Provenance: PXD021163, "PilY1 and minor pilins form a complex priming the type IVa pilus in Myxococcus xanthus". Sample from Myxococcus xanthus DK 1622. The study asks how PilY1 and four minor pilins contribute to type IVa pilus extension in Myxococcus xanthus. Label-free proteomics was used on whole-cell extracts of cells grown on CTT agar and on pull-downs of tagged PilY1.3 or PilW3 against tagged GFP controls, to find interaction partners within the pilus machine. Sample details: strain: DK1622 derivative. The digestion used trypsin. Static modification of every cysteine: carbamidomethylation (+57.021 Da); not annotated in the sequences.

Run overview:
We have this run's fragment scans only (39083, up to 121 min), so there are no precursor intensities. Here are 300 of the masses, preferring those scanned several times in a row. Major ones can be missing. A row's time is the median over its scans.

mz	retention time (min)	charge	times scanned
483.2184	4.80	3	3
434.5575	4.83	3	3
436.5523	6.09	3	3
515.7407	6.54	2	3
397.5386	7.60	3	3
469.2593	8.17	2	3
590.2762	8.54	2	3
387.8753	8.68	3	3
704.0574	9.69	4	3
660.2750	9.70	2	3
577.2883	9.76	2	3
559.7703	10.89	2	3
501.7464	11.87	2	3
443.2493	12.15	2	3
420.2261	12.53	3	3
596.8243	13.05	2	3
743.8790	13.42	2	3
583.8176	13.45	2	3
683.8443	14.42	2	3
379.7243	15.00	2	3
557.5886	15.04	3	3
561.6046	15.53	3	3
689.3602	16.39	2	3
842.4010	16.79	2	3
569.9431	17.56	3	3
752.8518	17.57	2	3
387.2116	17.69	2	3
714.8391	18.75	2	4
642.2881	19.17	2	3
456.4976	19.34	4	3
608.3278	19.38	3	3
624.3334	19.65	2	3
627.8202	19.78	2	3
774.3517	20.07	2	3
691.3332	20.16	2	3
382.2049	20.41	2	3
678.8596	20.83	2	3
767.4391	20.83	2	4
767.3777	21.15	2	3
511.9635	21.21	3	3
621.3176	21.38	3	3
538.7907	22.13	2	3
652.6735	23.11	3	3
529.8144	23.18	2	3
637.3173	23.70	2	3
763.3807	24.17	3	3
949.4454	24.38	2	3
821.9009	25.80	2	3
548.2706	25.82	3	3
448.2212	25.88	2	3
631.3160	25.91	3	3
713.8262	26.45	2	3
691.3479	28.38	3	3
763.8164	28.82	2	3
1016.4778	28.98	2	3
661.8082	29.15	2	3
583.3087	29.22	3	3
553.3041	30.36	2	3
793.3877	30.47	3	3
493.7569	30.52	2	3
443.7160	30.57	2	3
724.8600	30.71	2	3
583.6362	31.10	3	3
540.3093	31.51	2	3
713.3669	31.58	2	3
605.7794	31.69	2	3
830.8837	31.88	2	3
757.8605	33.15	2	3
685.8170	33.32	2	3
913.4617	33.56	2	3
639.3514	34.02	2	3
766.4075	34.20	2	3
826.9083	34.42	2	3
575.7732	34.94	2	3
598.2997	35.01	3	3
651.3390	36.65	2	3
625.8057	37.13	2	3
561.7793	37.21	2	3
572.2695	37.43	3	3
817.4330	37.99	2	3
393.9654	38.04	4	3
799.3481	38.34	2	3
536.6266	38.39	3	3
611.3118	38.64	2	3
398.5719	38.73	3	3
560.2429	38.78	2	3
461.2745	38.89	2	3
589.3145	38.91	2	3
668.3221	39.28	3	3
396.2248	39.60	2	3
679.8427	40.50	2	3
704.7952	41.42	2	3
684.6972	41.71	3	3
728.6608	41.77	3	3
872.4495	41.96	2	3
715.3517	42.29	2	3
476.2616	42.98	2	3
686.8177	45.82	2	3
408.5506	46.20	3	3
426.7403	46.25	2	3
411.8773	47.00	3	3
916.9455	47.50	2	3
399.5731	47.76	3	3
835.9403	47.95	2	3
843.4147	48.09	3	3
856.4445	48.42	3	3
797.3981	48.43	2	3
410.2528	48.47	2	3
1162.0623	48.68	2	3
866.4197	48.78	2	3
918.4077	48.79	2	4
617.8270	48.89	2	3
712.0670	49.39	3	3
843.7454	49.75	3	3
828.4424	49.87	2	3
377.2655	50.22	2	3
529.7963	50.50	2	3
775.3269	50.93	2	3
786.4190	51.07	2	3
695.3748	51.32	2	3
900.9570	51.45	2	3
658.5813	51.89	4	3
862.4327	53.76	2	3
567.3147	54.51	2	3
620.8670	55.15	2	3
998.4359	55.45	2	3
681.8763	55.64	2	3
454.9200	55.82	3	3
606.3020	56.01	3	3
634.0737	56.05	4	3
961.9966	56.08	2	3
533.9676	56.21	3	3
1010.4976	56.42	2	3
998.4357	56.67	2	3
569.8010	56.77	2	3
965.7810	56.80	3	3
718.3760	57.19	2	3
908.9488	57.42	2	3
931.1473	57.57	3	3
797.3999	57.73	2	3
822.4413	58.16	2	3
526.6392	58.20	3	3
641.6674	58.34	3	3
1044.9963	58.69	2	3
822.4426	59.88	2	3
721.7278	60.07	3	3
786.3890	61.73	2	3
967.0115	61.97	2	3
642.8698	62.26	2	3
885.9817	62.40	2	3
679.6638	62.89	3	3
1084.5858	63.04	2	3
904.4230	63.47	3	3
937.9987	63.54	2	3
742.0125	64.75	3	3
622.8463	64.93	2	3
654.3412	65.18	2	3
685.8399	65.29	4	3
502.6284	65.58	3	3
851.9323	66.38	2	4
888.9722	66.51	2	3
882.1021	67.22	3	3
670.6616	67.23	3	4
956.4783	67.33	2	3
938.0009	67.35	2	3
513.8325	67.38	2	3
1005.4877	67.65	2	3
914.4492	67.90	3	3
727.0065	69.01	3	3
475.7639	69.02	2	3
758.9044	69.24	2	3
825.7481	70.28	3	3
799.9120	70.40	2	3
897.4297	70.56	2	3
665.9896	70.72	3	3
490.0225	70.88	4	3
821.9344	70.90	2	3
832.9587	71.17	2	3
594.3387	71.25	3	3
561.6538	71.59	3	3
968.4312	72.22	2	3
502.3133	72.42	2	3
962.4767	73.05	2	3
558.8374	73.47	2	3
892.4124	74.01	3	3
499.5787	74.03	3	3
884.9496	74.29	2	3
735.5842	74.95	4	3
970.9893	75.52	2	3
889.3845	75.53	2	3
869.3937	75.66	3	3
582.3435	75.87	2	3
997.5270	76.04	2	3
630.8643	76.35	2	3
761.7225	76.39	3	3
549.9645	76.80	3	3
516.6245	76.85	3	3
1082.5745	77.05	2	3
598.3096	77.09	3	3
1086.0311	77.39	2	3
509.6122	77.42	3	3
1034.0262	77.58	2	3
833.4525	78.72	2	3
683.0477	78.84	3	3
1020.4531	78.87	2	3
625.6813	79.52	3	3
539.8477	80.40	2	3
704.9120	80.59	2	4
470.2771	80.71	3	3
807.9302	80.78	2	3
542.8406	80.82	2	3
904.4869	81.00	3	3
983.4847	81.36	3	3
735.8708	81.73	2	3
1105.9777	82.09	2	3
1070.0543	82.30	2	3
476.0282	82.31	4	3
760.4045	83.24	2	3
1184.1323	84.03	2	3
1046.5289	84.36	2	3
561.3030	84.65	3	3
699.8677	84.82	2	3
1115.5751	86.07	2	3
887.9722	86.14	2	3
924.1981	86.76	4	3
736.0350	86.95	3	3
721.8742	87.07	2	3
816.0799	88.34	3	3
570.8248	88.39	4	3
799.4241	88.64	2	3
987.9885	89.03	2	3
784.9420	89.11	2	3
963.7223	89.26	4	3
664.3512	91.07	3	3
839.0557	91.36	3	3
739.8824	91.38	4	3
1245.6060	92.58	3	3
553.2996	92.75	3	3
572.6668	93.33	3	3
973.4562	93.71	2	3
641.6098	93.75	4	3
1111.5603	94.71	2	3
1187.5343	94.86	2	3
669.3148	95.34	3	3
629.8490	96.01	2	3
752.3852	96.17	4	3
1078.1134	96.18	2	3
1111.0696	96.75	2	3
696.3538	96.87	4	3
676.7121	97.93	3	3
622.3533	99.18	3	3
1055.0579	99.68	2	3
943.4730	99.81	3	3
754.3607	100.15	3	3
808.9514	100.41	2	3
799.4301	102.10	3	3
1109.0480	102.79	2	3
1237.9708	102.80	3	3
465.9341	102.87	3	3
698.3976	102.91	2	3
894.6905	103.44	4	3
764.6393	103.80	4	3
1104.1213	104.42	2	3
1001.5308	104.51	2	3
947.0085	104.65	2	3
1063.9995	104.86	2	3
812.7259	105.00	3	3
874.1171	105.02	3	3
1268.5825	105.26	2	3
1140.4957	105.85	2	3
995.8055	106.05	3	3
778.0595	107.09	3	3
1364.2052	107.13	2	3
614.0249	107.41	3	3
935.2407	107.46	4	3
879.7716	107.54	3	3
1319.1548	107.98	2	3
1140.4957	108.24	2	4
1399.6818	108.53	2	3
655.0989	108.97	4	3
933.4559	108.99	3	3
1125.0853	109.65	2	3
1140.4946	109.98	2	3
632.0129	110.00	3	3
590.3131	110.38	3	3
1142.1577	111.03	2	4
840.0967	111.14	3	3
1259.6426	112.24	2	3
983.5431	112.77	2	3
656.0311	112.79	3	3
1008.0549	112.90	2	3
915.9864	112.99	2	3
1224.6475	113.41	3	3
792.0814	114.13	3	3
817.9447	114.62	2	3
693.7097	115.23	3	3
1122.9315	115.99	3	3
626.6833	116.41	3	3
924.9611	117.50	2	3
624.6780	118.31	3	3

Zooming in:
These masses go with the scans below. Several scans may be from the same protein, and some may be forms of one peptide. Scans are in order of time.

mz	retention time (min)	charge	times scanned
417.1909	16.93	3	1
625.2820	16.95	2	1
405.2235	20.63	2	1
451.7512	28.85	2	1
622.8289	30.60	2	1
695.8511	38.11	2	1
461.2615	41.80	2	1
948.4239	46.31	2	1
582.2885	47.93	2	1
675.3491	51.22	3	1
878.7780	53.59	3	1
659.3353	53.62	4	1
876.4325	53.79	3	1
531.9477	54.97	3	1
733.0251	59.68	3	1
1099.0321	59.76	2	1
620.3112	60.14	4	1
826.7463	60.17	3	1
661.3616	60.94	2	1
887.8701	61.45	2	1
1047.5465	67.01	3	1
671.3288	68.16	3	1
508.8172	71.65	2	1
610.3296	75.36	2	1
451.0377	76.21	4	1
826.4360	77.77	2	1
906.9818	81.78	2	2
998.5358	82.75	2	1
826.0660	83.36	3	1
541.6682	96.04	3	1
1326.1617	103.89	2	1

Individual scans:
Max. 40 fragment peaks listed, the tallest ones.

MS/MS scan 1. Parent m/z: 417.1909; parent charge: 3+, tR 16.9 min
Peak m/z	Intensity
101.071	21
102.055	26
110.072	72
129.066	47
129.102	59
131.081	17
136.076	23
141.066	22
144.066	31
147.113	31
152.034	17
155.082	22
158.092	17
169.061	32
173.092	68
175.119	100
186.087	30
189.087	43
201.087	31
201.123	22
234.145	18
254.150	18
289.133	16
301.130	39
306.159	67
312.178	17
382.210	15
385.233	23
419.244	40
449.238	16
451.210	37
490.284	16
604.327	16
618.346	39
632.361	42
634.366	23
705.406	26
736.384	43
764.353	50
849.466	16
Assignments:
mz,ion
175.12,y1
306.16,y2
419.24,y3
490.28,y4
604.33,y5
764.35,y6
451.21,y7++
186.09,b2
289.13,y2-NH3
169.06,b2-NH3
158.09,a2
101.07,Q immonium
110.07,H immonium
136.08,Y immonium
Peptide matches:
#1 GQYHCNAIMR, probability 0.99

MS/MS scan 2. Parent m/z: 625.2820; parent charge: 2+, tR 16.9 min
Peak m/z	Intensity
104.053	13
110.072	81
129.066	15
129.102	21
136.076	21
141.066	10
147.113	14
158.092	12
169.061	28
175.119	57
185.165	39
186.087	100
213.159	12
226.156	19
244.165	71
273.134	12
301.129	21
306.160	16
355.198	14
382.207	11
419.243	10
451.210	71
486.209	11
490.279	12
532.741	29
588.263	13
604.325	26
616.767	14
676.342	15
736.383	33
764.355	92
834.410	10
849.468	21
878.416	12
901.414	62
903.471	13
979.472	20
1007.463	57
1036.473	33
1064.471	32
Same neutral mass as scan 1, at another charge and at about the same time. Recurring here: scan 1's b2, y1, y2, y3, y4, y5, y6 and y7++.
Assignments:
mz,ion
175.12,y1
306.16,y2
419.24,y3
490.28,y4
604.33,y5
764.36,y6
901.41,y7
451.21,y7++
1064.47,y8
532.74,y8++
186.09,b2
486.21,b4
588.26,y9-NH3++
169.06,b2-NH3
158.09,a2
616.77,parent-NH3++
273.13,internal-YH-CO
301.13,internal-YH
104.05,M immonium
110.07,H immonium
136.08,Y immonium
Peptide matches:
#1 GQYHCNAIMR, probability 0.99

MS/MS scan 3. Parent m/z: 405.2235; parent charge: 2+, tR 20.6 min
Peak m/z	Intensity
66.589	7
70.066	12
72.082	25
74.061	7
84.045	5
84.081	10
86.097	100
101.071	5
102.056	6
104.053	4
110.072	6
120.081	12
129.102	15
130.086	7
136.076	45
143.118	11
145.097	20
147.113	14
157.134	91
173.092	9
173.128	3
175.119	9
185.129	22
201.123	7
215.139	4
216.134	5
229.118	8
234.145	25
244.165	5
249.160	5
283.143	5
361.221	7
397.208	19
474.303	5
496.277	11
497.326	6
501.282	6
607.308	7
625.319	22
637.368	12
Assignments:
mz,ion
147.11,y1
234.15,y2
397.21,y3
496.28,y4
625.32,y5
185.13,b2
129.10,y1-H2O
130.09,y1-NH3
216.13,y2-H2O
607.31,y5-H2O
157.13,a2
201.12,internal-EV-CO
229.12,internal-EV
72.08,V immonium
84.05,E-H2O immonium
84.08,K-NH3 immonium
86.10,L/I immonium
102.06,E immonium
136.08,Y immonium
Peptide matches:
#1 ALEVYSK, probability 0.99

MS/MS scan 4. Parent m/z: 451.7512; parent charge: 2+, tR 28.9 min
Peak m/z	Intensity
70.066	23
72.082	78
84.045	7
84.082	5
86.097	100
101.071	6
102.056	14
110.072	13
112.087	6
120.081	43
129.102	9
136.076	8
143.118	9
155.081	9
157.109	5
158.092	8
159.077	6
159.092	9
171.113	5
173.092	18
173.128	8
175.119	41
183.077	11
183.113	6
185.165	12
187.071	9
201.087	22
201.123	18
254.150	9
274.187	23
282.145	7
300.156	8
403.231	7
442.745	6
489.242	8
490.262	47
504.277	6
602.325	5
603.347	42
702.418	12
Assignments:
mz,ion
175.12,y1
274.19,y2
403.23,y3
490.26,y4
603.35,y5
702.42,y6
201.09,b2
300.16,b3
157.11,y1-H2O
158.09,y1-NH3
183.08,b2-H2O
282.15,b3-H2O
102.06,a1
173.09,a2
442.75,parent-H2O++
143.12,internal-AV-CO
171.11,internal-AV
173.13,internal-LS-CO
183.11,internal-LS-H2O
201.12,internal-LS
72.08,V immonium
84.05,E-H2O immonium
86.10,L/I immonium
112.09,R-NH3 immonium
Peptide matches:
#1 EAVLSEVR, probability 0.99

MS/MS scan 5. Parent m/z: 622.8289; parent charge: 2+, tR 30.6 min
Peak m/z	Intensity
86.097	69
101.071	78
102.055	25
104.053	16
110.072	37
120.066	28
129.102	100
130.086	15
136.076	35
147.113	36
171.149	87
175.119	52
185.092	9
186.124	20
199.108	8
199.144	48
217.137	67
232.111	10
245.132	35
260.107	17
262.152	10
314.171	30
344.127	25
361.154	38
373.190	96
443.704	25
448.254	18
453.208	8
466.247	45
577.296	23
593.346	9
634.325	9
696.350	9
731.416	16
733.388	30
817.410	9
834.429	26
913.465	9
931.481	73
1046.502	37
Assignments:
mz,ion
175.12,y1
262.15,y2
448.25,y4
577.30,y5
733.39,y7
834.43,y8
931.48,y9
466.25,y9++
1046.50,y10
199.14,b2
314.17,b3
817.41,y8-NH3
913.47,y9-H2O
171.15,a2
102.06,E immonium
Peptide matches:
#1 VVDPTGVESVSR, probability 0.99

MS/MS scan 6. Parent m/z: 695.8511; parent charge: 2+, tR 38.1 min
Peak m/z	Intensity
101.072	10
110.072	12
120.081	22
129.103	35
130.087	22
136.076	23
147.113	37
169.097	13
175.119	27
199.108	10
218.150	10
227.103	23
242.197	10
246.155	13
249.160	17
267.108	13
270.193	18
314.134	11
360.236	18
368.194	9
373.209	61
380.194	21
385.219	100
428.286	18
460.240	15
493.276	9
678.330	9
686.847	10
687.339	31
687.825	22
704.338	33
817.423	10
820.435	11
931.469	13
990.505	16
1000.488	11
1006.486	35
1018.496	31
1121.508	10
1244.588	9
Assignments:
mz,ion
147.11,y1
373.21,y3
460.24,y4
1006.49,y9
1121.51,y10
270.19,b2
385.22,b3
704.34,b6
817.42,b7
931.47,b8
1018.50,b9
1244.59,b11
129.10,y1-H2O
130.09,y1-NH3
368.19,b3-NH3
1000.49,b9-H2O
242.20,a2
990.51,a9
686.85,parent-H2O++
687.34,parent-NH3++
199.11,internal-PE-CO
227.10,internal-PE
314.13,internal-SPE
120.08,F immonium
Peptide matches:
#1 RIN[Deamidated]GFDLNSPEK, probability 0.99

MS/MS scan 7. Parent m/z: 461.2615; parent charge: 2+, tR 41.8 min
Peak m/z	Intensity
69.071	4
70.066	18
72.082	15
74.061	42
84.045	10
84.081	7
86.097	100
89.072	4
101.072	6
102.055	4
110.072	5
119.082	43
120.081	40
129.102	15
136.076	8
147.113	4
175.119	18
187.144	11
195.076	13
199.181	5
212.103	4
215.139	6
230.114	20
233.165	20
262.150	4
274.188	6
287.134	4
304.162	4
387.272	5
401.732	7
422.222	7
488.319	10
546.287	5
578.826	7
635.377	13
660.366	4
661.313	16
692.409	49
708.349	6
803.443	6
Assignments:
mz,ion
175.12,y1
274.19,y2
387.27,y3
488.32,y4
692.41,y6
230.11,b2
287.13,b3
803.44,y7-NH3
401.73,y7-H2O++
212.10,b2-H2O
74.06,a1
187.14,internal-TL-CO
215.14,internal-TL
72.08,V immonium
84.05,Q-NH3 immonium
86.10,L/I immonium
101.07,Q immonium
120.08,F immonium
Peptide matches:
#1 TQGFTLVR, probability 0.99

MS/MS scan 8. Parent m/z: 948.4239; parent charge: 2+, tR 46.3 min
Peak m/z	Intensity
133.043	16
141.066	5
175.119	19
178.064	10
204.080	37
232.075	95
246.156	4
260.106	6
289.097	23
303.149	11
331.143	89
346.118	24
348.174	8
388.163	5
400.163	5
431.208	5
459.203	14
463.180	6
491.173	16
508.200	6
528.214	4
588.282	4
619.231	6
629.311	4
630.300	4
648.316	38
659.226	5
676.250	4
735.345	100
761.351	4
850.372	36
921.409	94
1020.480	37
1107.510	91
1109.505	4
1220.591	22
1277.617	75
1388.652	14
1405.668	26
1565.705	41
Assignments:
mz,ion
175.12,y1
246.16,y2
648.32,y6
735.35,y7
850.37,y8
921.41,y9
1020.48,y10
1107.51,y11
1220.59,y12
1277.62,y13
1405.67,y14
1565.71,y15
232.08,b2
331.14,b3
491.17,b4
619.23,b5
676.25,b6
630.30,y6-H2O
1388.65,y14-NH3
659.23,b6-NH3
133.04,a1
204.08,a2
303.15,a3
463.18,a4
260.11,internal-VC
289.10,internal-CQ
346.12,internal-CQG
388.16,internal-VCQ
459.20,internal-AVCQ
Peptide matches:
#1 CAVCQGLSVADSPSSMAR, probability 0.99

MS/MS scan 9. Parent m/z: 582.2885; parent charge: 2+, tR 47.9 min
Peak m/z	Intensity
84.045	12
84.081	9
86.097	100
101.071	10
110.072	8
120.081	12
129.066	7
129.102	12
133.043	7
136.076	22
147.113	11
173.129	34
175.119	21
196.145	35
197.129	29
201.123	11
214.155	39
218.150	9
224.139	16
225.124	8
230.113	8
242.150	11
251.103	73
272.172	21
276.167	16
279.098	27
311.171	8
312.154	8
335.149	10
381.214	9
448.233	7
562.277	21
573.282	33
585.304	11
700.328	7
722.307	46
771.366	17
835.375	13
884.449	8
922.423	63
Assignments:
mz,ion
175.12,y1
335.15,y2
448.23,y3
562.28,y4
722.31,y5
922.42,y7
242.15,b2
224.14,b2-H2O
225.12,b2-NH3
311.17,b3-H2O
312.15,b3-NH3
101.07,a1
214.16,a2
573.28,parent-H2O++
173.13,internal-LS-CO
201.12,internal-LS
84.05,Q-NH3 immonium
86.10,L/I immonium
133.04,C(cam) immonium
Peptide matches:
#1 QLSLCNLCR, probability 0.99

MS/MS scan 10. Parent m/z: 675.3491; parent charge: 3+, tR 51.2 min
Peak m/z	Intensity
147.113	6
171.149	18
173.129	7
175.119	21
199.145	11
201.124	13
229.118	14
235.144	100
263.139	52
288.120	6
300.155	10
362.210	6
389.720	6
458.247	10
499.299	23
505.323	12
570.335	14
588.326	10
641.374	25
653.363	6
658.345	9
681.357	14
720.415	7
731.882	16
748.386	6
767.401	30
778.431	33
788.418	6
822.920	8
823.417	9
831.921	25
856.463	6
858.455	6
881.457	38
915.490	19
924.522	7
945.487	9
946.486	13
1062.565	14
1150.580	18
Assignments:
mz,ion
175.12,y1
499.30,y5
570.34,y6
641.37,y7
778.43,y8
389.72,y8++
915.49,y9
458.25,y9++
1062.57,y10
588.33,y11++
681.36,y13++
731.88,y14++
767.40,y15++
831.92,y16++
881.46,y17++
263.14,b2
362.21,b3
822.92,y16-H2O++
235.14,a2
171.15,internal-VV-CO
199.15,internal-VV
201.12,internal-VE-CO
229.12,internal-VE
288.12,internal-TGE
300.16,internal-VEA
823.42,y16-H2O++ 13C
Peptide matches:
#1 YVVEATGEIFHHAAPGAVR, probability 0.99

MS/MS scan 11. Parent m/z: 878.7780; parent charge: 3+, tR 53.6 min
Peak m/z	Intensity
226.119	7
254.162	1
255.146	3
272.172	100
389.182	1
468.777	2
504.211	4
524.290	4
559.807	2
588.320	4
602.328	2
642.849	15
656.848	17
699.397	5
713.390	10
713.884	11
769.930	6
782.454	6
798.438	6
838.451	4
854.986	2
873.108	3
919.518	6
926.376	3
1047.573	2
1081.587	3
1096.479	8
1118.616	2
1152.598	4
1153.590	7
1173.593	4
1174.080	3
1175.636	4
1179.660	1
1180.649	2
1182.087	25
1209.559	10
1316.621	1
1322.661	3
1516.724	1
Assignments:
mz,ion
272.17,y2
926.38,y7
1096.48,y9
1209.56,y10
1322.66,y11
1516.72,y13
782.45,b7
919.52,b8
1047.57,b9
524.29,b9++
1118.62,b10
559.81,b10++
1175.64,b11
588.32,b11++
656.85,b12++
713.39,b13++
769.93,b14++
798.44,b15++
854.99,b16++
1182.09,b21++
254.16,y2-H2O
255.15,y2-NH3
873.11,parent-NH3+++
Peptide matches:
#1 RAQVEVVHQAGHLLGLSYCEDPR, probability 0.99

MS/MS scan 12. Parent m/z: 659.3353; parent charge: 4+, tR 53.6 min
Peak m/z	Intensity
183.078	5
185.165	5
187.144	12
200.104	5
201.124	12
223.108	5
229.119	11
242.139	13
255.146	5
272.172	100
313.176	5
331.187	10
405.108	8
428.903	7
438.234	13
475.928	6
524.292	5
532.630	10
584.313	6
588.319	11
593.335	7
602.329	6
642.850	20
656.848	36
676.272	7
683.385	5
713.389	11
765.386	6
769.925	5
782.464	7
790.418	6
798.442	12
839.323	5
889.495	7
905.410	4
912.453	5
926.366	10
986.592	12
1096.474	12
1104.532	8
Same neutral mass as scan 11, in a different charge state and at about the same time. Recurring here: scan 11's b11++, b12++, b13++, b14++, b15++, y2, y7 and y9.
Assignments:
mz,ion
272.17,y2
676.27,y5
926.37,y7
1096.47,y9
584.31,b5
683.39,b6
524.29,b9++
588.32,b11++
656.85,b12++
438.23,b12+++
713.39,b13++
475.93,b13+++
769.93,b14++
798.44,b15++
532.63,b15+++
255.15,y2-NH3
889.50,b17-H2O++
200.10,internal-AQ
201.12,internal-LS
229.12,internal-VE
405.11,internal-CED
Peptide matches:
#1 RAQVEVVHQAGHLLGLSYCEDPR, probability 0.99

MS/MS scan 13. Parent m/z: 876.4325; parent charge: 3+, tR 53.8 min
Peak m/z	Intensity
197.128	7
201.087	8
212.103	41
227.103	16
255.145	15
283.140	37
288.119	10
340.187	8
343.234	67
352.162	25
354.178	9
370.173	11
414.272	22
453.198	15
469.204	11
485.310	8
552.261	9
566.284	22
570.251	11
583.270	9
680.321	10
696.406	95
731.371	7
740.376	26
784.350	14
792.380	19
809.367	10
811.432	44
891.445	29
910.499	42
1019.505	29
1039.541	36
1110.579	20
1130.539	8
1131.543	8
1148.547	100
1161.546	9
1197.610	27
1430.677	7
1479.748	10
Assignments:
mz,ion
343.23,y3
414.27,y4
485.31,y5
696.41,y7
811.43,y8
910.50,y9
1039.54,y10
1110.58,y11
1197.61,y12
1479.75,y16
740.38,y16++
340.19,b3
566.28,b5
792.38,b7
891.45,b8
1019.51,b9
1148.55,b10
1430.68,b14
731.37,y16-H2O++
1130.54,b10-H2O
197.13,internal-PV
201.09,internal-AE
212.10,internal-PN
227.10,internal-PE
283.14,internal-PNA
288.12,internal-SAE
354.18,internal-PNAA
370.17,internal-PGGAS
453.20,internal-PEPE
583.27,internal-PEVQE
680.32,internal-PEPEVQ
1131.54,b10-H2O 13C
Peptide matches:
#1 LPEPEPEVQEPGGASAEVDPNAAPVK, probability 0.99

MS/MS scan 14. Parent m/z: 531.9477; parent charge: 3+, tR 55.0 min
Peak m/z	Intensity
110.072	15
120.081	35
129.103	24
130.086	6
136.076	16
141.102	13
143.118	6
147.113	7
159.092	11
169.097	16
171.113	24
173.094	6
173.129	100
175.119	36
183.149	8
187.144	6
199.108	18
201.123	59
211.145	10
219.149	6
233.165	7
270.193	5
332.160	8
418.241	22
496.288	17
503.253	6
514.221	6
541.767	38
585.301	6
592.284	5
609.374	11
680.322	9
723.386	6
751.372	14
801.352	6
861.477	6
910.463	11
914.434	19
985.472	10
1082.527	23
Assignments:
mz,ion
175.12,y1
418.24,y3
751.37,y6
914.43,y7
985.47,y8
1082.53,y9
541.77,y9++
201.12,b2
332.16,y5-NH3++
173.13,a2
141.10,internal-PA-CO
169.10,internal-PA
171.11,internal-PT-CO
183.15,internal-LP-CO
199.11,internal-PT
211.15,internal-LP
120.08,F immonium
136.08,Y immonium
Peptide matches:
#1 TVLPTPAYAFN[Deamidated]KDR, probability 0.95

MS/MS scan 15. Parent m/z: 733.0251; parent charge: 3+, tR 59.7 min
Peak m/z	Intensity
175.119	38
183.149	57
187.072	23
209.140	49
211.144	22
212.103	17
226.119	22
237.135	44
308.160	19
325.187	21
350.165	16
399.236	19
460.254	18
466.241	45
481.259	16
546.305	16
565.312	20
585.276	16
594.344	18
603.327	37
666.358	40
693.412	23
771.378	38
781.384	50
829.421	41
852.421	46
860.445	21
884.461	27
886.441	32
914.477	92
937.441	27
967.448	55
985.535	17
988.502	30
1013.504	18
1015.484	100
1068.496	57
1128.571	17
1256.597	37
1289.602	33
Assignments:
mz,ion
175.12,y1
466.24,y3
565.31,y4
666.36,y5
781.38,y6
852.42,y7
967.45,y8
1068.50,y9
399.24,b3
546.31,b4
603.33,b5
829.42,b7
886.44,b8
1015.48,b9
1128.57,b10
187.07,internal-EG
Peptide matches:
#1 RIEFGPEGELTDADTVYQR at M+1, probability 0.90

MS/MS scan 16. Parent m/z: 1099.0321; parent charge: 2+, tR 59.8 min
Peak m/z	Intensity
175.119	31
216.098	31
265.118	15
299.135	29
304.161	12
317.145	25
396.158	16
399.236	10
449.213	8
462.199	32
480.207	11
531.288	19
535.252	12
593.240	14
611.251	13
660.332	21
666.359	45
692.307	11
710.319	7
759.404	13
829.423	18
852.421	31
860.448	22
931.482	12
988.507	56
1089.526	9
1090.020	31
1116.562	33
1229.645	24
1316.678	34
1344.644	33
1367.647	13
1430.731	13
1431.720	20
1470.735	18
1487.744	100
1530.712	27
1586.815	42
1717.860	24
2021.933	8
Assignments:
mz,ion
175.12,y1
304.16,y2
531.29,y4
660.33,y5
759.40,y6
860.45,y7
931.48,y8
988.51,y9
1116.56,y10
1229.65,y11
1316.68,y12
1430.73,y13
1487.74,y14
1586.82,y15
1717.86,y16
216.10,b2
317.15,b3
480.21,b4
611.25,b5
710.32,b6
399.24,y3-H2O
1470.74,y14-NH3
299.14,b3-H2O
462.20,b4-H2O
593.24,b5-H2O
692.31,b6-H2O
1090.02,parent-H2O++
265.12,internal-TY
396.16,internal-TYM
Peptide matches:
#1 SQTYMVGNSLQGATVENIER, probability 0.99

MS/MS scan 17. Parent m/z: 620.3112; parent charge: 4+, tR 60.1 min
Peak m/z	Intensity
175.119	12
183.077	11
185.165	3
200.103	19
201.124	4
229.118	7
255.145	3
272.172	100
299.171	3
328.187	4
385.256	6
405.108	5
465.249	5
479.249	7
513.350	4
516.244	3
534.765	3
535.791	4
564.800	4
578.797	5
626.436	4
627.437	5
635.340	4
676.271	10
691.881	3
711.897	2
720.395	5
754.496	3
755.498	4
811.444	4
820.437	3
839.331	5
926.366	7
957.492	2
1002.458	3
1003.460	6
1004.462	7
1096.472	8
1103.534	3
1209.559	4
Against scan 12, the neutral mass is about 156.10 Da lighter. Recurring here: scan 12's y2, y5, y7 and y9. Moved by the same mass, divided by the ion's charge: that scan's b12++ to 578.80 (b11++ here), b13++ to 635.34 (b12++ here), b14++ to 691.88 (b13++ here), b15++ to 720.40 (b14++ here).
Assignments:
mz,ion
175.12,y1
272.17,y2
516.24,y4
676.27,y5
839.33,y6
926.37,y7
1096.47,y9
1209.56,y10
200.10,b2
299.17,b3
578.80,b11++
635.34,b12++
691.88,b13++
720.40,b14++
255.15,y2-NH3
183.08,b2-NH3
811.44,b16-H2O++
201.12,internal-LS
229.12,internal-VE
328.19,internal-VEV
405.11,internal-CED
465.25,internal-EVVH
Peptide matches:
#1 AQVEVVHQAGHLLGLSYCEDPR, probability 0.99

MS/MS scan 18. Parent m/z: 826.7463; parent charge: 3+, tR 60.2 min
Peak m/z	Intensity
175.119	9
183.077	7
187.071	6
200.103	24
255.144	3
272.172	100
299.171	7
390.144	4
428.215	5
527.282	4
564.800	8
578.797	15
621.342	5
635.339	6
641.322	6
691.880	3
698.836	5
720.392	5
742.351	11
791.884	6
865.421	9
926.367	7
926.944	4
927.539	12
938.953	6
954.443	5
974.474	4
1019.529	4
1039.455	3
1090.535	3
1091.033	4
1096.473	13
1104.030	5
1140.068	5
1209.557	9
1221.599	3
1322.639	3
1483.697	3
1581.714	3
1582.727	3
The same neutral mass as scan 17, in a different charge state and at about the same time. Recurring here: scan 17's b12++, b13++, b14++, y1, y2, y7, y9 and y10.
Assignments:
mz,ion
175.12,y1
272.17,y2
926.37,y7
1039.46,y8
1096.47,y9
1209.56,y10
1322.64,y11
926.94,y16++
1090.54,y19++
1140.07,y20++
200.10,b2
299.17,b3
428.22,b4
527.28,b5
1019.53,b10
578.80,b11++
635.34,b12++
691.88,b13++
720.39,b14++
1104.03,b20++
255.14,y2-NH3
183.08,b2-NH3
1091.03,y19++ 13C
Peptide matches:
#1 AQVEVVHQAGHLLGLSYCEDPR, probability 0.99

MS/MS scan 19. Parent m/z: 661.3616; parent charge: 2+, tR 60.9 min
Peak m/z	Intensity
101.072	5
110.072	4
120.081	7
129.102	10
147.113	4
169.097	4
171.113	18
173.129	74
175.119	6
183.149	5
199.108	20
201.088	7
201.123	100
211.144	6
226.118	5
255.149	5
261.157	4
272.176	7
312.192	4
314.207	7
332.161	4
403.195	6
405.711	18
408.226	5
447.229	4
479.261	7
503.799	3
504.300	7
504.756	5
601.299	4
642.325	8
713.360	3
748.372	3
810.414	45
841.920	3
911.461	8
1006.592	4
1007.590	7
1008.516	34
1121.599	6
Compared with scan 14, this peptide measures about 272.11 Da lighter. Recurring here: that scan's b2. Shifted by that mass, divided by the ion's charge: that scan's y6 to 479.26 (y4 here), y7 to 642.33 (y5 here), y8 to 713.36 (y6 here), y9 to 810.41 (y7 here), y9++ to 405.71 (y7++ here).
Assignments:
mz,ion
147.11,y1
261.16,y2
408.23,y3
479.26,y4
642.33,y5
713.36,y6
810.41,y7
405.71,y7++
911.46,y8
1008.52,y9
504.76,y9++
1121.60,y10
201.12,b2
314.21,b3
129.10,y1-H2O
447.23,y8-H2O++
173.13,a2
169.10,internal-PA
171.11,internal-PT-CO
183.15,internal-LP-CO
199.11,internal-PT
211.14,internal-LP
312.19,internal-LPT
332.16,internal-PAY
403.20,internal-PAYA
601.30,internal-PTPAYA
120.08,F immonium
Peptide matches:
#1 TVLPTPAYAFNK, probability 0.99

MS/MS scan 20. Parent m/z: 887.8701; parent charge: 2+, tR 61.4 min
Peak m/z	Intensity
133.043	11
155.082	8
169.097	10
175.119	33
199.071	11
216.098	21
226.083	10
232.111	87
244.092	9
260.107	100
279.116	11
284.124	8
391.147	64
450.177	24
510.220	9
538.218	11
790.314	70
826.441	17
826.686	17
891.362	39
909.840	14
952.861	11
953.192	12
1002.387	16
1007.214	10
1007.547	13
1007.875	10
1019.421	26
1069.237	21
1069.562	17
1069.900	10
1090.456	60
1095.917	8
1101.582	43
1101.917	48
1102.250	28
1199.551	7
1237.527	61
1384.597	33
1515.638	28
Assignments:
mz,ion
175.12,y1
450.18,y3
790.31,y6
891.36,y7
1019.42,y8
1090.46,y9
1237.53,y10
1384.60,y11
1515.64,y12
260.11,b2
391.15,b3
538.22,b4
1002.39,y8-NH3
133.04,a1
232.11,a2
510.22,a4
216.10,internal-QD-CO
244.09,internal-QD
279.12,internal-MF
Peptide matches:
#1 CVMFFAQTPQDCDR, probability 0.99

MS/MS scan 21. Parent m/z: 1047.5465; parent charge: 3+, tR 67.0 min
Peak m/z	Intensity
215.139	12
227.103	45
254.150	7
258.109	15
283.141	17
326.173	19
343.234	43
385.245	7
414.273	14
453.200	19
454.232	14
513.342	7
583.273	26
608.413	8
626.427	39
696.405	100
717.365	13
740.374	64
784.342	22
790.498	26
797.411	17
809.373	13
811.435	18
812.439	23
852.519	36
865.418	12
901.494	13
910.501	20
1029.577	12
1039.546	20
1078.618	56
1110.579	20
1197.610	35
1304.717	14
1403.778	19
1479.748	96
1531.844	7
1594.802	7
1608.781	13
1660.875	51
Assignments:
mz,ion
343.23,y3
414.27,y4
696.41,y7
811.44,y8
910.50,y9
1039.55,y10
1110.58,y11
1197.61,y12
1479.75,y16
740.37,y16++
1608.78,y17
215.14,b2
385.25,b4
513.34,b5
626.43,b6
852.52,b8
1078.62,b10
1304.72,b12
1403.78,b13
1531.84,b14
1660.88,b15
254.15,b3-H2O
608.41,b6-H2O
227.10,internal-PE
258.11,internal-QE
283.14,internal-PNA
326.17,internal-PEV
453.20,internal-PEPE
454.23,internal-PEVQ
583.27,internal-PEVQE
812.44,y8 13C
Peptide matches:
#1 LTGIKLPEPEPEVQEPGGASAEVDPNAAPVK at M+1, probability 0.99

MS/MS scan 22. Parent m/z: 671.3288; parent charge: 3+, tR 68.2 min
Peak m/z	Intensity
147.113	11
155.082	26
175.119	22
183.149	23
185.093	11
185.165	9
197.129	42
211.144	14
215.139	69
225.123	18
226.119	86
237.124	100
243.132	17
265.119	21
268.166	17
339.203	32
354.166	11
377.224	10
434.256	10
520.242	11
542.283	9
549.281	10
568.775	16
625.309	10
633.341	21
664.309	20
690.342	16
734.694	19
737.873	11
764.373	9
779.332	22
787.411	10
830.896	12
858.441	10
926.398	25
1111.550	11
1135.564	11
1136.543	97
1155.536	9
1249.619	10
Assignments: nothing assigned
Peptide matches: no confident match

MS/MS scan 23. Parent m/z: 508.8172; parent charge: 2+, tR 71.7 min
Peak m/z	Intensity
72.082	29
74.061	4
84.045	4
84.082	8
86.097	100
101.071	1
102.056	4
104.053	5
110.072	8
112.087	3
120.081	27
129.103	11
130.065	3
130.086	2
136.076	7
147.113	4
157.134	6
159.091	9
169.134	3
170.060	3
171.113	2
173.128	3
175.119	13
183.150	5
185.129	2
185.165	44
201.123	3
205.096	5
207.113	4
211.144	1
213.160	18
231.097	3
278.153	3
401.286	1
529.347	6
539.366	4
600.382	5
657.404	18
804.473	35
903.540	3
Assignments:
mz,ion
175.12,y1
401.29,y3
529.35,y5
600.38,y6
657.40,y7
804.47,y8
903.54,y9
213.16,b2
185.17,a2
157.13,internal-AL-CO
185.13,internal-AL
205.10,internal-FG
72.08,V immonium
86.10,L/I immonium
112.09,R-NH3 immonium
120.08,F immonium
Peptide matches:
#1 IVFGAGALLR, probability 0.99

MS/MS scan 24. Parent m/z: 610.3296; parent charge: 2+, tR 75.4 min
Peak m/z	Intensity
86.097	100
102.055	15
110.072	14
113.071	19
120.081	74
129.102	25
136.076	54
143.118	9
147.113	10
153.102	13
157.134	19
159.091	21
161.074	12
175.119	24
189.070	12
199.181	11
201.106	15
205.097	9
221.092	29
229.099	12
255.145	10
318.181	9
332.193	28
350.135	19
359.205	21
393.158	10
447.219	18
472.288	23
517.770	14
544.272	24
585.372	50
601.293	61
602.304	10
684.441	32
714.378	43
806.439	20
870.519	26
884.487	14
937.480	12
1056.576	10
Assignments:
mz,ion
175.12,y1
359.21,y3
472.29,y4
585.37,y5
684.44,y6
870.52,y7
1056.58,y9
221.09,b2
350.14,b3
255.15,y2-NH3
86.10,L/I immonium
102.06,E immonium
136.08,Y immonium
159.09,W immonium
Peptide matches:
#1 YGEWVLLSPR, probability 0.99

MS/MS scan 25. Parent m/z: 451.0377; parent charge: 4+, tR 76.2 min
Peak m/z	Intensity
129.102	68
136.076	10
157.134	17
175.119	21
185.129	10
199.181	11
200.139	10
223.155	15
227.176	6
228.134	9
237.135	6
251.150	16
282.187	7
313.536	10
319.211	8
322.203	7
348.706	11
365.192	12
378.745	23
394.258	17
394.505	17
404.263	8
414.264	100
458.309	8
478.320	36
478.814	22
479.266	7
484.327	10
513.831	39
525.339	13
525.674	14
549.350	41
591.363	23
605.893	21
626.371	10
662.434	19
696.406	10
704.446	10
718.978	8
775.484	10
Assignments:
mz,ion
175.12,y1
322.20,y6++
378.75,y7++
414.26,y8++
319.21,y9+++
513.83,y10++
549.35,y11++
605.89,y12++
404.26,y12+++
662.43,y13++
718.98,y14++
525.34,y15+++
394.26,y15++++
228.13,b3
365.19,b4
591.36,b6
704.45,b7
775.48,b8
626.37,y6-NH3
200.14,a3
157.13,internal-LA-CO
185.13,internal-LA
199.18,internal-LL-CO
223.16,internal-HL-CO
227.18,internal-LL
237.14,internal-VH
251.15,internal-HL
394.51,y15++++ 13C
525.67,y15+++ 13C
Peptide matches:
#1 AGVHLLLAAKALAALRGR, probability 0.99

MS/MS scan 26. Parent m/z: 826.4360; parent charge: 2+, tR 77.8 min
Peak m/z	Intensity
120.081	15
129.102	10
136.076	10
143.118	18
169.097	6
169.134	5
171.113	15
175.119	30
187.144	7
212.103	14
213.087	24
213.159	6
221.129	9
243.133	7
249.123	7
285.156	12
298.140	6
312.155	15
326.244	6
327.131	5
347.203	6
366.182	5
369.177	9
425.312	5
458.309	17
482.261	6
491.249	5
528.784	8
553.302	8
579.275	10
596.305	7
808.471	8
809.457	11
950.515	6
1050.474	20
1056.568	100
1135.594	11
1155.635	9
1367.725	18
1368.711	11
Assignments:
mz,ion
175.12,y1
347.20,y3
1056.57,y10
528.78,y10++
1155.64,y11
1367.73,y13
171.11,b2
285.16,b3
596.31,b6
579.28,b6-NH3
143.12,a2
212.10,internal-NP
213.09,internal-PD
243.13,internal-LE
298.14,internal-PEA
312.16,internal-PDV
327.13,internal-NPD
Peptide matches:
#1 GINPDVPEALEAVATR, probability 0.90

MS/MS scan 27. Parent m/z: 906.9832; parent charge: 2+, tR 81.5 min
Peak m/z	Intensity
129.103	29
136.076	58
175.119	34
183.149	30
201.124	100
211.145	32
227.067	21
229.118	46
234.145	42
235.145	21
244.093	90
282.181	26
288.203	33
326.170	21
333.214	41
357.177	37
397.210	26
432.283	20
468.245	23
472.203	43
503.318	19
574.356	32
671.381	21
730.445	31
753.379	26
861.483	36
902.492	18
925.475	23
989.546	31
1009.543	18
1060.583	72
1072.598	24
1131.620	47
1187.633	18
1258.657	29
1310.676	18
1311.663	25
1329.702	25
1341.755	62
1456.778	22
Assignments:
mz,ion
234.15,y2
333.21,y3
432.28,y4
503.32,y5
574.36,y6
730.45,y8
861.48,y9
989.55,y10
1060.58,y11
1131.62,y12
1341.76,y14
671.38,y14++
1456.78,y15
229.12,b2
357.18,b3
472.20,b4
753.38,b7
129.10,y1-H2O
201.12,a2
183.15,internal-PL-CO
211.15,internal-PL
244.09,internal-QD
282.18,internal-PLA
326.17,internal-DPL
397.21,internal-DPLA
Peptide matches:
#1 DLQDPLAAQMGVAAVVSK, probability 0.99
Likely co-fragmented peptide: AAETLAADGISAEVIDLR (2+), giving y1 175.12, y2 288.20, y8 902.49, y10 1072.60, y11 1187.63, y12 1258.66, y13 1329.70

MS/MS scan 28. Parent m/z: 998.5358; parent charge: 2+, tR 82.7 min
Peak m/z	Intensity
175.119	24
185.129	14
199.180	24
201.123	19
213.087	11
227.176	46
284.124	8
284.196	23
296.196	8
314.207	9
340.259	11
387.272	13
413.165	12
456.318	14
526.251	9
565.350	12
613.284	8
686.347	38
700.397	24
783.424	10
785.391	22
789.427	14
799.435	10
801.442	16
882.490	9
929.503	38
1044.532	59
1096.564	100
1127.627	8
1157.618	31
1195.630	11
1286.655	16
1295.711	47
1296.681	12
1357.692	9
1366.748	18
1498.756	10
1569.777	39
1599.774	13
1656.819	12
Assignments:
mz,ion
175.12,y1
387.27,y3
700.40,y6
801.44,y7
929.50,y9
1044.53,y10
1157.62,y11
1286.66,y12
1357.69,y13
1569.78,y15
785.39,y15++
1656.82,y16
227.18,b2
340.26,b3
1195.63,b12
1296.68,b13
783.42,y7-H2O
199.18,a2
213.09,internal-PD
284.12,internal-PDA
413.17,internal-PDAE
526.25,internal-PDAEL
Peptide matches:
#1 LLLSPDAELDGATPTDVLR, probability 0.99
Likely co-fragmented peptide: TVIGFIAPAPVAAPPPEPPR (2+), giving b2 201.12, b3 314.21, y7 789.43, y11 1127.63, y13 1295.71, y14 1366.75

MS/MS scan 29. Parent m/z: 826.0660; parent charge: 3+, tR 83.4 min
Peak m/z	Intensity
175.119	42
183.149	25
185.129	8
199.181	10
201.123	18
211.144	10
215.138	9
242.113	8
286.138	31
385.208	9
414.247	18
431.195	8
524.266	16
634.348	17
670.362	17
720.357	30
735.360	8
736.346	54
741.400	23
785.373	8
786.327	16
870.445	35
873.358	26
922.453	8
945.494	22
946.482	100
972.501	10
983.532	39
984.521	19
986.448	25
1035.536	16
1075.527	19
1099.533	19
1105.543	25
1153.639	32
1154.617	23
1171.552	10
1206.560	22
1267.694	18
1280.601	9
Assignments:
mz,ion
175.12,y1
524.27,y4
736.35,y6
946.48,y8
1075.53,y9
1206.56,y10
785.37,b7
1171.55,b11
286.14,internal-VEG
Peptide matches:
#1 PKDDSIEVEGTVMEPLPN[Deamidated]AMFR, probability 0.90

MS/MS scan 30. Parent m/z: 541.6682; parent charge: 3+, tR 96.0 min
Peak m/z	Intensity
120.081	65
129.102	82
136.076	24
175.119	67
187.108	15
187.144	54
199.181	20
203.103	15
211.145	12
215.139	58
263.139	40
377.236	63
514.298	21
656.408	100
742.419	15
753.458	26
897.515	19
Assignments:
mz,ion
175.12,y1
656.41,y6
753.46,y7
377.24,y7++
897.52,y9
215.14,b2
187.14,a2
187.11,internal-VS
Peptide matches:
#1 TLLLVSVGSPPASLLR, probability 0.90

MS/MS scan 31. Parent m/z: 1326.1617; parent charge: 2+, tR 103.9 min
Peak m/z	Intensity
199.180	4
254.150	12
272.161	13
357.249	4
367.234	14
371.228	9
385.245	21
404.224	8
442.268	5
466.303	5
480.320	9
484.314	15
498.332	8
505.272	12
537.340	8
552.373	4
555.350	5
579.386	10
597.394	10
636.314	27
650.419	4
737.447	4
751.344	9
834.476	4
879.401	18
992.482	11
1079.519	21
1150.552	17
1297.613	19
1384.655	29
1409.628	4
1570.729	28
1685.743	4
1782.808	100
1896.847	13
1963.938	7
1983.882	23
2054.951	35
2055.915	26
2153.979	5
Assignments:
mz,ion
404.22,y3
505.27,y4
636.31,y5
751.34,y6
879.40,y7
992.48,y8
1079.52,y9
1150.55,y10
1297.61,y11
1384.66,y12
1570.73,y13
1685.74,y14
1782.81,y15
1896.85,y16
1983.88,y17
2054.95,y18
2153.98,y19
385.25,b4
498.33,b5
597.39,b6
367.23,b4-H2O
480.32,b5-H2O
579.39,b6-H2O
650.42,b7-H2O
737.45,b8-H2O
199.18,a2
357.25,a4
254.15,internal-LGT-H2O
272.16,internal-LGT
371.23,internal-GTLV
Peptide matches:
#1 LLGTLVASNPDWSFASIQDMTTQR, probability 0.99

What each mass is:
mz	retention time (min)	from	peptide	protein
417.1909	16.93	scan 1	GQYHCNAIMR	Peptidase M54 (Q1DFL1)
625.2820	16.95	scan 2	GQYHCNAIMR	Peptidase M54 (Q1DFL1)
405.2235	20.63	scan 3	ALEVYSK	gspC
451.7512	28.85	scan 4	EAVLSEVR	Transcriptional regulator (Q1D9H8)
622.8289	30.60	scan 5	VVDPTGVESVSR	non-specific serine/threonine protein kinase (Q1D7S1)
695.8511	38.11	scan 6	RIN[Deamidated]GFDLNSPEK	gspC
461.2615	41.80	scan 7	TQGFTLVR	Transcriptional regulator (Q1D9H8)
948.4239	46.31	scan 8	CAVCQGLSVADSPSSMAR	Cytochrome c-type biogenesis protein (Q1D7D9)
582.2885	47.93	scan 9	QLSLCNLCR	Peptidase M54 (Q1DFL1)
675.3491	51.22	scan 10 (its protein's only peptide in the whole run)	YVVEATGEIFHHAAPGAVR	lgt (rests on one peptide)
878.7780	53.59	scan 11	RAQVEVVHQAGHLLGLSYCEDPR	Peptidase M54 (Q1DFL1)
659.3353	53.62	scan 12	RAQVEVVHQAGHLLGLSYCEDPR	Peptidase M54 (Q1DFL1)
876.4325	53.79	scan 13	LPEPEPEVQEPGGASAEVDPNAAPVK	gspC
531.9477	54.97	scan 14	TVLPTPAYAFN[Deamidated]KDR	Peptidase M54 (Q1DFL1)
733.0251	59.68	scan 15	RIEFGPEGELTDADTVYQR at M+1	DUF4292 domain-containing protein (Q1D3D9)
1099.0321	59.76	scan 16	SQTYMVGNSLQGATVENIER	gspC
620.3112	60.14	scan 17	AQVEVVHQAGHLLGLSYCEDPR	Peptidase M54 (Q1DFL1)
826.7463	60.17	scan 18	AQVEVVHQAGHLLGLSYCEDPR	Peptidase M54 (Q1DFL1)
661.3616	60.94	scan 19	TVLPTPAYAFNK	Peptidase M54 (Q1DFL1)
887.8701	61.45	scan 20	CVMFFAQTPQDCDR	Peptidase M54 (Q1DFL1)
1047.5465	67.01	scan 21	LTGIKLPEPEPEVQEPGGASAEVDPNAAPVK at M+1	gspC
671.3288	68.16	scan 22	no label	-
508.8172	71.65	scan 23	IVFGAGALLR	Alcohol dehydrogenase, iron-containing (Q1D0Q5)
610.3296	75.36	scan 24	YGEWVLLSPR	Cytochrome c-type biogenesis protein (Q1D7D9)
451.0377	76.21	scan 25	AGVHLLLAAKALAALRGR	Transcriptional regulator (Q1D9H8)
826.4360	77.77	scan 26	GINPDVPEALEAVATR	non-specific serine/threonine protein kinase (Q1D7S1)
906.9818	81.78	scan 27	DLQDPLAAQMGVAAVVSK	Peptidase M54 (Q1DFL1)
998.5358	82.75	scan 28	LLLSPDAELDGATPTDVLR	Transcriptional regulator (Q1D9H8)
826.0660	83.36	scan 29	PKDDSIEVEGTVMEPLPN[Deamidated]AMFR	infA
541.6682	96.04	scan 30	TLLLVSVGSPPASLLR	Peptidase M54 (Q1DFL1)
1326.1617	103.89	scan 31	LLGTLVASNPDWSFASIQDMTTQR	gspC

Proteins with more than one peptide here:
- Scans 1, 2, 9, 11, 12, 14, 17, 18, 19, 20, 27 and 30: 9 peptides of Peptidase M54 (MXAN_0282, Q1DFL1). These scans cover residues 5-62, 121-157 and 159-167 of its 175 residues.
- Scans 3, 6, 13, 16, 21 and 31: 6 peptides of General secretion pathway protein C (gspC, Q1D9D9). These scans cover residues 80-110, 117-160 and 271-289 of its 314 residues.
- Scans 4, 7, 25 and 28: 4 peptides of Transcriptional regulator (MXAN_2475, Q1D9H8). These scans cover residues 25-32, 104-111, 267-284 and 304-322 of its 332 residues.
- Scans 5 and 26: 2 peptides of non-specific serine/threonine protein kinase (MXAN_3099, Q1D7S1). These scans cover residues 261-276 and 735-746 of its 772 residues.
- Scans 8 and 24: 2 peptides of Cytochrome c-type biogenesis protein (MXAN_3235, Q1D7D9). These scans cover residues 46-63 and 90-99 of its 174 residues.